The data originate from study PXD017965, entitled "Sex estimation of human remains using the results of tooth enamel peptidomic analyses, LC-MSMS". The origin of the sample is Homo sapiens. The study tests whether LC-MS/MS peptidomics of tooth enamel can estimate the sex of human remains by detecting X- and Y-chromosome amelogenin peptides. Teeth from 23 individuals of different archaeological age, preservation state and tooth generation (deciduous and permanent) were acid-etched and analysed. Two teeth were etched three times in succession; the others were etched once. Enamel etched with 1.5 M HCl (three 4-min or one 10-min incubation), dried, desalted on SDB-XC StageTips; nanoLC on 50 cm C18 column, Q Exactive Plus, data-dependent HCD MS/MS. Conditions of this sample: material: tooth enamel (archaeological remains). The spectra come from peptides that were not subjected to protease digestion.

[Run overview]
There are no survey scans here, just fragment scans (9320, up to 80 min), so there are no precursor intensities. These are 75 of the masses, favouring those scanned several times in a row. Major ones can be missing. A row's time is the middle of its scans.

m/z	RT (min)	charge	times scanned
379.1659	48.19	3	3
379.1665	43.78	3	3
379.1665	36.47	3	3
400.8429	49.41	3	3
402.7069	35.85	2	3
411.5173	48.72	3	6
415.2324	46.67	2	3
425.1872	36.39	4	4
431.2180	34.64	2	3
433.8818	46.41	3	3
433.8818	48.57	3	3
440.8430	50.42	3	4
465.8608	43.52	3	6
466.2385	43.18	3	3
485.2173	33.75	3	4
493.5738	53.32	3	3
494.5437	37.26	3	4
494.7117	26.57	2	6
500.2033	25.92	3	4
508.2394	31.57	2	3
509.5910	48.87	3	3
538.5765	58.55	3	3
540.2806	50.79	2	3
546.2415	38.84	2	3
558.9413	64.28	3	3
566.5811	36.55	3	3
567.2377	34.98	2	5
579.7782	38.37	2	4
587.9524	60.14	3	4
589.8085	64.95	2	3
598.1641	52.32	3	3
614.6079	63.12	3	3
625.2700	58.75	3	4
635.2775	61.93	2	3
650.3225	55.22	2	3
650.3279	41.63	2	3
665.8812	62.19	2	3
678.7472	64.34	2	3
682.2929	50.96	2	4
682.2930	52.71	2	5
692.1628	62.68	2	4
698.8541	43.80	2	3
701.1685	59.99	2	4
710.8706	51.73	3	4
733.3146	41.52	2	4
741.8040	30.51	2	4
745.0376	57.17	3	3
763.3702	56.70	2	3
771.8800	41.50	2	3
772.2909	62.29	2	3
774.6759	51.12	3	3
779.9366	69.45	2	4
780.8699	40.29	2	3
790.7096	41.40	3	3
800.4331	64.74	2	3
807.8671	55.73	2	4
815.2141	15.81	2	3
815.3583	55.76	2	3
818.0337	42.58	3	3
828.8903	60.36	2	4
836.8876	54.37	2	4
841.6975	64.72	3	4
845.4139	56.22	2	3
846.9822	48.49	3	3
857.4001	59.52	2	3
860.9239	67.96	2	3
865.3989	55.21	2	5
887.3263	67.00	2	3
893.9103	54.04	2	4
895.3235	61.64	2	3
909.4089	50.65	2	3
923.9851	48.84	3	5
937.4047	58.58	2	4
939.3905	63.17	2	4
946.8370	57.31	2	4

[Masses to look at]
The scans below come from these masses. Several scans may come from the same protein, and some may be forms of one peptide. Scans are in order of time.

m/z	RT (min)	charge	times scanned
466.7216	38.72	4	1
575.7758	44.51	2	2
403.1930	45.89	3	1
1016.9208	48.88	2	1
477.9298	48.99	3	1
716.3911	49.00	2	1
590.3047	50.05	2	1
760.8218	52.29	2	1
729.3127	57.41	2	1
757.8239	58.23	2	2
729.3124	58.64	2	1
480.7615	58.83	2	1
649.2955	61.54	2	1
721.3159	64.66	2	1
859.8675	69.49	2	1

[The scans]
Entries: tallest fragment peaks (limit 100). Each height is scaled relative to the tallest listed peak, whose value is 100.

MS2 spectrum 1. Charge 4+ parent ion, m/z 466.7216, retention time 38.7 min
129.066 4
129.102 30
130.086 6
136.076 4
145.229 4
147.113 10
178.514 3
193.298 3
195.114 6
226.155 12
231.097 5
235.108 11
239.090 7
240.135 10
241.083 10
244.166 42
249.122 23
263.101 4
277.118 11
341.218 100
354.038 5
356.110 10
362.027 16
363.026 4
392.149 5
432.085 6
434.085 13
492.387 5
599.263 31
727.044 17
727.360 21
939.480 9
Match: KYNQTHYDFDNPPPK, probability 90%
From: Splicing factor Cactin (CACTIN, Q8WUQ7)
Annotation: y1 (147.113) | y2 (244.166) | y3 (341.218) | b9++ (599.263) | y1-H2O (129.102) | y1-NH3 (130.086) | y2-H2O (226.155) | internal PP (195.114) | internal DF-CO (235.108) | internal DF (263.101) | imm. Y (136.076)

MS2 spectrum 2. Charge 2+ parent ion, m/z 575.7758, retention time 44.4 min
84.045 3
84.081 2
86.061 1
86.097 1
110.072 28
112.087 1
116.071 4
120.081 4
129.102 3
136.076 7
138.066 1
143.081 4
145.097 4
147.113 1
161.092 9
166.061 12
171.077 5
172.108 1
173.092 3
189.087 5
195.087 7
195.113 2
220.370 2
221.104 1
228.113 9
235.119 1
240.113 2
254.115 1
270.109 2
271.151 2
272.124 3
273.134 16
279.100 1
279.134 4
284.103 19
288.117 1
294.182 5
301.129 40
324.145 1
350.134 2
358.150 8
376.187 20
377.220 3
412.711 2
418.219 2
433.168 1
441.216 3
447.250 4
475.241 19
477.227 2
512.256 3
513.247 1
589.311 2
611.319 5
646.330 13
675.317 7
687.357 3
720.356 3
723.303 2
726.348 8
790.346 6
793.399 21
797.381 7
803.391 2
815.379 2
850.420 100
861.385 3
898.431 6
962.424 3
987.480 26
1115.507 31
Match: YHGFGGRPPY, probability 99%
From: Enamelin (ENAM, Q9NRM1)
Annotation: y2 (279.134) | y3 (376.187) | y5 (589.311) | y6 (646.330) | y7 (793.399) | y8 (850.420) | y9 (987.480) | b2 (301.129) | b3 (358.150) | a2 (273.134) | internal HG (195.087) | internal PP (195.113) | internal GGR (271.151) | internal FGGR (418.219) | imm. H (110.072) | imm. R-NH3 (112.087) | imm. F (120.081) | imm. Y (136.076)

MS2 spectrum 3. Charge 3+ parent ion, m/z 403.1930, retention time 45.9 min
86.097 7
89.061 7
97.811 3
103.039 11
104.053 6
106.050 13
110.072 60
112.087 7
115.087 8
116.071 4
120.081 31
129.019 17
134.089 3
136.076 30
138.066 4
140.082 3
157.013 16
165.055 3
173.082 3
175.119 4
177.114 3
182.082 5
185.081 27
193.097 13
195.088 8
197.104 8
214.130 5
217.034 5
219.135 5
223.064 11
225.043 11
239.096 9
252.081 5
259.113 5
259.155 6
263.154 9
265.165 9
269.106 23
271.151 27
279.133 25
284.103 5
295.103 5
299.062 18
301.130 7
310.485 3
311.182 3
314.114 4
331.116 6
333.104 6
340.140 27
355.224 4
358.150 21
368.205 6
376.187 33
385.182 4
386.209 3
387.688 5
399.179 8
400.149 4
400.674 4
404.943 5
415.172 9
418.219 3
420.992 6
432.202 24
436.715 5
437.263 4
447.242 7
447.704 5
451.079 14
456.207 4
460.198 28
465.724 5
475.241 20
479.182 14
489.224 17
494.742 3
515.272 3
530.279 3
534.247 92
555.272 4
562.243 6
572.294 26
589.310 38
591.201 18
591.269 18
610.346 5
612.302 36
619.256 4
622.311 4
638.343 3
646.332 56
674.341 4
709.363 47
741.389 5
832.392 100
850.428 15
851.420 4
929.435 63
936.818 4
Against scan 2, this peptide measures about 57.02 Da heavier. The peaks in common include scan 2's y2, y3, y5, y6 and y8. Shifted by that mass: that scan's b2 to 358.150 (b3 here), b3 to 415.172 (b4 here).
Match: GYHGFGGRPPY, probability 99%
From: Enamelin (ENAM, Q9NRM1)
Annotation: y1 (182.082) | y2 (279.133) | y3 (376.187) | y5 (589.310) | y6 (646.332) | y8 (850.428) | b3 (358.150) | b4 (415.172) | b5 (562.243) | b6 (619.256) | b8 (832.392) | b9 (929.435) | b3-H2O (340.140) | b6-H2O++ (301.130) | a2 (193.097) | a5 (534.247) | a6 (591.269) | internal GGR (271.151) | internal GRP (311.182) | internal GGRP (368.205) | internal HGFG (399.179) | internal FGGR (418.219) | imm. H (110.072) | imm. R-NH3 (112.087) | imm. F (120.081) | imm. Y (136.076)

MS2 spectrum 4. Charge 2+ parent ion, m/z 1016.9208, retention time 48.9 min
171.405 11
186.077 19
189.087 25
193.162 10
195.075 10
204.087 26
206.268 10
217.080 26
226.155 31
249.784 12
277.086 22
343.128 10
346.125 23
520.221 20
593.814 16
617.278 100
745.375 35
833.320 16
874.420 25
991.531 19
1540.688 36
Match: SEEM(+15.99)FEQDFEKPKEED, probability 90%
From: Enamelin (ENAM, Q9NRM1)
Annotation: y4 (520.221) | y5 (617.278) | y6 (745.375) | y7 (874.420) | y12 (1540.688) | b2 (217.080) | b3 (346.125) | a2 (189.087) | internal KP (226.155) | internal EM(+15.99) (277.086)

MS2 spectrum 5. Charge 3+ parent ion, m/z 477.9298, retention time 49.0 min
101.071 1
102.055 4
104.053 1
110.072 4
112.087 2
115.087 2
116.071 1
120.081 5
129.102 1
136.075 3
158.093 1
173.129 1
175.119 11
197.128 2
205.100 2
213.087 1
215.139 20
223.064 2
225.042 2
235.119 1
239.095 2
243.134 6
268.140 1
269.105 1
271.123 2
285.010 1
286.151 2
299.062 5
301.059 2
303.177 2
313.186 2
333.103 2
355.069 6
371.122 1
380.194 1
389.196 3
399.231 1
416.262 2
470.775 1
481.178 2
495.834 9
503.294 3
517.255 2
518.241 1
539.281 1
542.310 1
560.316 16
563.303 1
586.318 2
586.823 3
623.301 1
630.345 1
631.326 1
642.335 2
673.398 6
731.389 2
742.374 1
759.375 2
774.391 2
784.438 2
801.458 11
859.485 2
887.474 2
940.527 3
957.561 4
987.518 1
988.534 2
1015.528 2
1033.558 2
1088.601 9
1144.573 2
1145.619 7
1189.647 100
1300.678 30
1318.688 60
Match: LETMRQLGSLQR, probability 99%
From: Ameloblastin (AMBN, Q9NP70)
Annotation: y1 (175.119) | y2 (303.177) | y3 (416.262) | y4 (503.294) | y5 (560.316) | y6 (673.398) | y7 (801.458) | y8 (957.561) | y9 (1088.601) | y10 (1189.647) | y11 (1318.688) | b2 (243.134) | b5 (631.326) | b6 (759.375) | b6++ (380.194) | y1-NH3 (158.093) | y2-NH3 (286.151) | y3-NH3 (399.231) | y5-H2O (542.310) | y7-NH3 (784.438) | y8-NH3 (940.527) | y8-NH3++ (470.775) | y10-H2O++ (586.318) | y11-H2O (1300.678) | a2 (215.139) | a6 (731.389) | internal TMR (389.196) | internal TMRQ (517.255) | internal ETMR (518.241) | imm. Q (101.071) | imm. E (102.055) | imm. M (104.053) | imm. R-NH3 (112.087)

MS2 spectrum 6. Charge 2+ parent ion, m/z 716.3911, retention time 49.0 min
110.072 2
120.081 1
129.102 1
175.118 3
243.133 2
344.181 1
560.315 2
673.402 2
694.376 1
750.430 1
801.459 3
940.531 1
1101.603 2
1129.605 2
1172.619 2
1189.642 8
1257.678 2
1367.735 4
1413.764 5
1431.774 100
The same neutral mass as scan 5, in a different charge state and at about the same time. Recurring here: that scan's b2, y1, y5, y6, y7 and y10.
Match: LETMRQLGSLQR, probability 99%
From: Ameloblastin (AMBN, Q9NP70)
Annotation: y1 (175.118) | y5 (560.315) | y6 (673.402) | y7 (801.459) | y10 (1189.642) | b2 (243.133) | b3 (344.181) | b10 (1129.605) | y8-NH3 (940.531) | y10-NH3 (1172.619) | a10 (1101.603) | prec (1431.774)

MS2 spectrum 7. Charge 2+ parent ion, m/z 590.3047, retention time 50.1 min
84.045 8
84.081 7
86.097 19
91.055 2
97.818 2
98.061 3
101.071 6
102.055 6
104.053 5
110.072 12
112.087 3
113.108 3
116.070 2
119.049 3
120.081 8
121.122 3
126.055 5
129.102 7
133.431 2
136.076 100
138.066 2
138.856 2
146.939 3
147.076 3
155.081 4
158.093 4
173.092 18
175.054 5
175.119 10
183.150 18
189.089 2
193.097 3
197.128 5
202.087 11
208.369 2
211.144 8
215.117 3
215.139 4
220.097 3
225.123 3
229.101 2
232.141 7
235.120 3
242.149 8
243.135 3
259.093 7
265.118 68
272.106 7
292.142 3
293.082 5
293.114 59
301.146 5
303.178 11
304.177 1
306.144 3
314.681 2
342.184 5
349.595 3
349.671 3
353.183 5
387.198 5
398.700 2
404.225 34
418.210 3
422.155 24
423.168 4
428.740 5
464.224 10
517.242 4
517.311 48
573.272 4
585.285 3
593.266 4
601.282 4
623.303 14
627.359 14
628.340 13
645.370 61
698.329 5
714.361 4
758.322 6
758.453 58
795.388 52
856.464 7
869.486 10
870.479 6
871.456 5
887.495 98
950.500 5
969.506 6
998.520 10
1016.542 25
Match: YEELQITAGR, probability 99%
From: Keratin, type II cytoskeletal 1 (KRT1, P04264) (or a close relative), a common contaminant
Annotation: y1 (175.119) | y2 (232.141) | y3 (303.178) | y4 (404.225) | y5 (517.311) | y6 (645.370) | y7 (758.453) | y8 (887.495) | y9 (1016.542) | b2 (293.114) | b3 (422.155) | y1-NH3 (158.093) | y2-NH3 (215.117) | y4-NH3 (387.198) | y6-H2O (627.359) | y6-NH3 (628.340) | y8-H2O (869.486) | y9-H2O (998.520) | a2 (265.118) | internal TA-H2O (155.081) | internal TA (173.092) | internal IT-H2O (197.128) | internal IT (215.139) | internal EL-H2O (225.123) | internal LQ (242.149) | internal EL (243.135) | internal EE (259.093) | imm. E-H2O (84.045) | imm. L/I (86.097) | imm. Q (101.071) | imm. E (102.055) | imm. R-NH3 (112.087) | imm. Y (136.076)

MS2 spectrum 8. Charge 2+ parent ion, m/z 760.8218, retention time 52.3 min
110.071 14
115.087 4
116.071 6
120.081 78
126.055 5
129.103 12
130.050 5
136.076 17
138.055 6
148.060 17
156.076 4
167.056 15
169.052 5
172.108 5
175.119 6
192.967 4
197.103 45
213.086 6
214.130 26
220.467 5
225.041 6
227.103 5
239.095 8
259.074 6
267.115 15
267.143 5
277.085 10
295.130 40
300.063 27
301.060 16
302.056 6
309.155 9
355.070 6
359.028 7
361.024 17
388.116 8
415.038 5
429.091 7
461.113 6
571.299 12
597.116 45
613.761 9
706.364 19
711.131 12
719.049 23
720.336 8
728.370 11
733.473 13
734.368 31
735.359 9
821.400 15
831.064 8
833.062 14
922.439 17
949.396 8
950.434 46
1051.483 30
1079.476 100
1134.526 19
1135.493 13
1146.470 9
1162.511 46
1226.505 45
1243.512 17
Match: GRPPYYSEEM(+15.99)FE, probability 99%
From: Enamelin (ENAM, Q9NRM1)
Annotation: y1 (148.060) | y2 (295.130) | b2 (214.130) | b5 (571.299) | b6 (734.368) | b7 (821.400) | b8 (950.434) | b9 (1079.476) | b10 (1226.505) | b10++ (613.761) | y1-H2O (130.050) | y9-CH4SO (1146.470) | y10-CH4SO (1243.512) | b2-NH3 (197.103) | b10-CH4SO (1162.511) | a6 (706.364) | a8 (922.439) | a9 (1051.483) | internal EM(+15.99)-H2O (259.074) | internal EM(+15.99) (277.085) | imm. F (120.081) | imm. Y (136.076)

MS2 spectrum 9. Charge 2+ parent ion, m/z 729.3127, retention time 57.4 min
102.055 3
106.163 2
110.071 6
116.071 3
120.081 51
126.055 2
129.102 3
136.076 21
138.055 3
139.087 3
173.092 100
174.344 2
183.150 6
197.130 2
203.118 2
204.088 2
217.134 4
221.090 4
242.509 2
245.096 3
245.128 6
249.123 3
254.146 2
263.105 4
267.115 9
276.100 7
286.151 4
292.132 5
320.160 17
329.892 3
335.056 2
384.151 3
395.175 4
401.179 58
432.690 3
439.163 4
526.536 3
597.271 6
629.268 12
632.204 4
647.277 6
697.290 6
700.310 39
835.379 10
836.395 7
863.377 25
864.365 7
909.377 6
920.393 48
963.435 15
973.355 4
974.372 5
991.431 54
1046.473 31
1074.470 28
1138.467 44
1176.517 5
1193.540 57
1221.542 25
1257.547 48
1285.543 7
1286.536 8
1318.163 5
Match: REDPMAYGAM(+15.99)FPG, probability 99%
From: Ameloblastin (AMBN, Q9NP70)
Annotation: y2 (173.092) | y3 (320.160) | b2 (286.151) | b3 (401.179) | b5 (629.268) | b6 (700.310) | b7 (863.377) | b8 (920.393) | b9 (991.431) | b10 (1138.467) | b11 (1285.543) | b3-NH3 (384.151) | b10-CH4SO (1074.470) | b11-CH4SO (1221.542) | a7 (835.379) | a9 (963.435) | a11 (1257.547) | internal FP-CO (217.134) | internal YG (221.090) | internal FP (245.128) | internal GAM(+15.99) (276.100) | internal AYG (292.132) | internal YGAM(+15.99) (439.163) | imm. E (102.055) | imm. F (120.081) | imm. Y (136.076) | b11 isotope (1286.536)

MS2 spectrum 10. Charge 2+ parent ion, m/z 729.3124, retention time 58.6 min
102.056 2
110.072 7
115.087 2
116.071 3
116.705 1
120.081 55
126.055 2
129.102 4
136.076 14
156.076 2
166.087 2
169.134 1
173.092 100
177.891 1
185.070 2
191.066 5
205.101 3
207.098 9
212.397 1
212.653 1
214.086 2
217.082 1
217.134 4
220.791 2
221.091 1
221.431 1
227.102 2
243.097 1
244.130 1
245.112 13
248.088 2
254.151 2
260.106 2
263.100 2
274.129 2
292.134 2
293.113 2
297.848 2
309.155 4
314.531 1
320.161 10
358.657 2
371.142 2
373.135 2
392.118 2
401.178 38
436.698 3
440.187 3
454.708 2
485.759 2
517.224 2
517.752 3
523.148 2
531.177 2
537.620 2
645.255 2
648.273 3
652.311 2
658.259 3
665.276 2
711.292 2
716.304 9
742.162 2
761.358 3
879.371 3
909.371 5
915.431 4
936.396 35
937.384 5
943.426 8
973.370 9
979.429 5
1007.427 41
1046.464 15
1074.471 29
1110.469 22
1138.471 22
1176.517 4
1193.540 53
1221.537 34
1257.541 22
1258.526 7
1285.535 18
The same precursor as scan 9. A modification may sit on another residue here, which would move the fragments between the two sites. The peaks in common include that scan's b3, b10, b11, y2 and y3.
Match: REDPM(+15.99)AYGAMFPG, probability 99%
From: Ameloblastin (AMBN, Q9NP70)
Annotation: y2 (173.092) | y3 (320.161) | b3 (401.178) | b6 (716.304) | b6++ (358.657) | b7 (879.371) | b7++ (440.187) | b8 (936.396) | b9 (1007.427) | b10 (1138.471) | b11 (1285.535) | b9-CH4SO (943.426) | b10-CH4SO (1074.471) | b11-CH4SO (1221.537) | a9 (979.429) | a10 (1110.469) | a11 (1257.541) | internal YG (221.091) | internal GAM (260.106) | imm. E (102.056) | imm. F (120.081) | imm. Y (136.076)

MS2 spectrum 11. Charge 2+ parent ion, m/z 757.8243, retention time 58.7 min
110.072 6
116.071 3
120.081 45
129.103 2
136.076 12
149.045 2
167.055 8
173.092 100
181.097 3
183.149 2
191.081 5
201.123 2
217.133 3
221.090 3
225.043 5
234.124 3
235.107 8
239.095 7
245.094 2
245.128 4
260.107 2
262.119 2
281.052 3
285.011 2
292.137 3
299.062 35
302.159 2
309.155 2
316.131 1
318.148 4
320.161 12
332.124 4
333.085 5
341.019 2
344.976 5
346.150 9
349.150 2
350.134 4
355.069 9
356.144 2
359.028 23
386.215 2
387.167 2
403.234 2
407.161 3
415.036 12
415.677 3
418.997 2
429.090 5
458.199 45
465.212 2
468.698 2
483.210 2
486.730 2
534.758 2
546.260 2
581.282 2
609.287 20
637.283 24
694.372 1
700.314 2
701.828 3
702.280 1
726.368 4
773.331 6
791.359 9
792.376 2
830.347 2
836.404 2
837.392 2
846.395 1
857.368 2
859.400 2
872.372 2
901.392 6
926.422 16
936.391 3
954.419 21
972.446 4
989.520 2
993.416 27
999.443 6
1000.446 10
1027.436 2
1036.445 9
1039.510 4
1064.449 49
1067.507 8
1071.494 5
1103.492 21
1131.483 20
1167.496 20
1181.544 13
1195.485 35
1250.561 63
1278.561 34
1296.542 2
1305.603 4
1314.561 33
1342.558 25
Relative to scan 9, the neutral mass is about 57.02 Da heavier. Shared peaks include that scan's y2 and y3. Moved by the same mass: scan 9's b3 to 458.199 (b4 here), b10 to 1195.485 (b11 here), b11 to 1342.558 (b12 here).
Match: GREDPM(+15.99)AYGAMFPG, probability 99%
From: Ameloblastin (AMBN, Q9NP70)
Annotation: y2 (173.092) | y3 (320.161) | b4 (458.199) | b6 (702.280) | b7 (773.331) | b7++ (387.167) | b8 (936.391) | b8++ (468.698) | b9 (993.416) | b10 (1064.449) | b11 (1195.485) | b12 (1342.558) | b10-CH4SO (1000.446) | b11-CH4SO (1131.483) | b12-CH4SO (1278.561) | a11 (1167.496) | a12 (1314.561) | internal GAM (260.107) | internal PM(+15.99)A (316.131) | imm. F (120.081) | imm. Y (136.076)

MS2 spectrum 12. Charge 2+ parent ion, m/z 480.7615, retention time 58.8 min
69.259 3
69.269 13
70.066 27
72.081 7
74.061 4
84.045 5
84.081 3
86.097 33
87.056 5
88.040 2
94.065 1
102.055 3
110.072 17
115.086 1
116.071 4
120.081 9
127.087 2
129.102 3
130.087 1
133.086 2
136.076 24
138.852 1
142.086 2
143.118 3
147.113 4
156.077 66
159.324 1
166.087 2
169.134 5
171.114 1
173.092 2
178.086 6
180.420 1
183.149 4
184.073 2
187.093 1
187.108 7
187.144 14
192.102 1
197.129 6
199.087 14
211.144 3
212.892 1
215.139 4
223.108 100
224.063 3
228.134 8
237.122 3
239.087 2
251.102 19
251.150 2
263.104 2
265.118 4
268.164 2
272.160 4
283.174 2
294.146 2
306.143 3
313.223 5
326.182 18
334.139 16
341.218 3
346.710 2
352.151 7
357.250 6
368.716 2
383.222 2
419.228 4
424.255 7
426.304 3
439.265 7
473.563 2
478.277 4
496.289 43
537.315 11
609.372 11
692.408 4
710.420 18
Match: SYTIGLGLH, probability 99%
From: Kallikrein-4 (KLK4, Q9Y5K2)
Annotation: y1 (156.077) | y3 (326.182) | y4 (439.265) | y5 (496.289) | y6 (609.372) | y7 (710.420) | b2 (251.102) | b3 (352.151) | y2-H2O (251.150) | y7-H2O (692.408) | y7-H2O++ (346.710) | b3-H2O (334.139) | a2 (223.108) | internal IG-CO (143.118) | internal IG (171.114) | internal TI-CO (187.144) | internal TI-H2O (197.129) | internal TI (215.139) | internal GLG (228.134) | internal YT-CO (237.122) | internal YT (265.118) | internal TIG (272.160) | internal IGLG (341.218) | imm. T (74.061) | imm. L/I (86.097) | imm. H (110.072) | imm. Y (136.076)

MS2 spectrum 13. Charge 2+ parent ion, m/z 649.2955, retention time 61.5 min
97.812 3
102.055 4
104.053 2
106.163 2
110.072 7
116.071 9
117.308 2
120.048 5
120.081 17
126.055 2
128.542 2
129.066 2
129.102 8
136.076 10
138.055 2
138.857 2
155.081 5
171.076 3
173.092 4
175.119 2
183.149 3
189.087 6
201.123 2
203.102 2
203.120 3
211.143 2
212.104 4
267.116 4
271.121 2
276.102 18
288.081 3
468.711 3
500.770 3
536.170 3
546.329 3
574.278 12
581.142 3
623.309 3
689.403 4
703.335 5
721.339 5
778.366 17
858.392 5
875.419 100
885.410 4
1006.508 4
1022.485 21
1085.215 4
Match: GAM(+15.99)FPGFGGMRPG, probability 99%
From: Ameloblastin (AMBN, Q9NP70)
Annotation: y2 (173.092) | y6 (574.278) | y7 (721.339) | y8 (778.366) | y9 (875.419) | y10 (1022.485) | b2 (129.066) | b3 (276.102) | y2-H2O (155.081) | y9-NH3 (858.392) | b3-CH4SO (212.104) | imm. M (104.053) | imm. F (120.081)

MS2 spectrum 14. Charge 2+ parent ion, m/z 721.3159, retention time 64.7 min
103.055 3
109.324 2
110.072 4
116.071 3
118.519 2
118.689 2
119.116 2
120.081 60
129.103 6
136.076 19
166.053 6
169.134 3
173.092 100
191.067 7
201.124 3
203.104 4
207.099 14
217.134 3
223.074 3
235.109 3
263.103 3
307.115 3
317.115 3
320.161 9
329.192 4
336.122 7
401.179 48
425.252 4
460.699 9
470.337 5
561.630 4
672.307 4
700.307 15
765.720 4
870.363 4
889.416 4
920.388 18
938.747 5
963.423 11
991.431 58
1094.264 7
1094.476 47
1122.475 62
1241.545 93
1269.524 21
Against scan 10, the neutral mass is about 15.99 Da lighter. Shared peaks include scan 10's b3, y2 and y3. Moved by the same mass: that scan's b6 to 700.307, b8 to 920.388, b9 to 991.431, b10 to 1122.475, b11 to 1269.524.
Match: REDPMAYGAMFPG, probability 99%
From: Ameloblastin (AMBN, Q9NP70)
Annotation: y2 (173.092) | y3 (320.161) | b3 (401.179) | b6 (700.307) | b8 (920.388) | b8++ (460.699) | b9 (991.431) | b10 (1122.475) | b11 (1269.524) | a10 (1094.476) | a11 (1241.545) | internal AY (235.109) | imm. F (120.081) | imm. Y (136.076)

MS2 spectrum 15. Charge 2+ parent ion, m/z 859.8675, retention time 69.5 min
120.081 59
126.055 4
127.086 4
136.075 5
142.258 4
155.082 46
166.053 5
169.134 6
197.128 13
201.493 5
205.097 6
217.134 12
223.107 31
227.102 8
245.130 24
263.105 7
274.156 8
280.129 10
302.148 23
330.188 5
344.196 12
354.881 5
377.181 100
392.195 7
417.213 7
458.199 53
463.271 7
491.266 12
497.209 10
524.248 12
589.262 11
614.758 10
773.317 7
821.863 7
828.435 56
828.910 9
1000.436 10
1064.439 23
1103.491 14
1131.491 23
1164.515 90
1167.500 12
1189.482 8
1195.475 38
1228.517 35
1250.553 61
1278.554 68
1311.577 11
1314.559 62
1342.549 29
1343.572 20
Compared with scan 11, the neutral mass is about 204.09 Da heavier. The peaks in common include scan 11's b4, b7, b10, b11 and b12. Moved by the same mass: that scan's y2 to 377.181 (y4 here), y3 to 524.248 (y5 here).
Match: GREDPM(+15.99)AYGAMFPGFG, probability 99%
From: Ameloblastin (AMBN, Q9NP70)
Annotation: y2 (223.107) | y3 (280.129) | y4 (377.181) | y5 (524.248) | b4 (458.199) | b7 (773.317) | b9++ (497.209) | b10 (1064.439) | b11 (1195.475) | b12 (1342.549) | y2-H2O (205.097) | b11-CH4SO (1131.491) | b12-CH4SO (1278.554) | a12 (1314.559) | internal FPG (302.148) | imm. F (120.081) | imm. Y (136.075)

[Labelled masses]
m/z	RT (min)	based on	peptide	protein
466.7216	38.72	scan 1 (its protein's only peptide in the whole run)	KYNQTHYDFDNPPPK	CACTIN (rests on one peptide)
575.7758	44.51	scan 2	YHGFGGRPPY	ENAM
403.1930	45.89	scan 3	GYHGFGGRPPY	ENAM
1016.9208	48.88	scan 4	SEEM(+15.99)FEQDFEKPKEED	ENAM
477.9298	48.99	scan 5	LETMRQLGSLQR	AMBN
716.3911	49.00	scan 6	LETMRQLGSLQR	AMBN
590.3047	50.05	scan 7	YEELQITAGR	KRT1 (or a close relative), a contaminant
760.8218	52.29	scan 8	GRPPYYSEEM(+15.99)FE	ENAM
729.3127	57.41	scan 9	REDPMAYGAM(+15.99)FPG	AMBN
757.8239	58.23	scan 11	GREDPM(+15.99)AYGAMFPG	AMBN
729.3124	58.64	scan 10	REDPM(+15.99)AYGAMFPG	AMBN
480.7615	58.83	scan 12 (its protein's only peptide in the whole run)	SYTIGLGLH	KLK4 (rests on one peptide)
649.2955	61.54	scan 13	GAM(+15.99)FPGFGGMRPG	AMBN
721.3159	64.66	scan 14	REDPMAYGAMFPG	AMBN
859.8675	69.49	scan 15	GREDPM(+15.99)AYGAMFPGFG	AMBN

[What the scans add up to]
- Scans 2, 3, 4 and 8: 4 peptides of Enamelin (ENAM, Q9NRM1). These scans cover residues 204-231 of its 1142 residues.
- Scans 5, 6, 9, 10, 11, 13, 14 and 15: 5 peptides of Ameloblastin (AMBN, Q9NP70). These scans cover residues 44-55 and 268-288 of its 447 residues.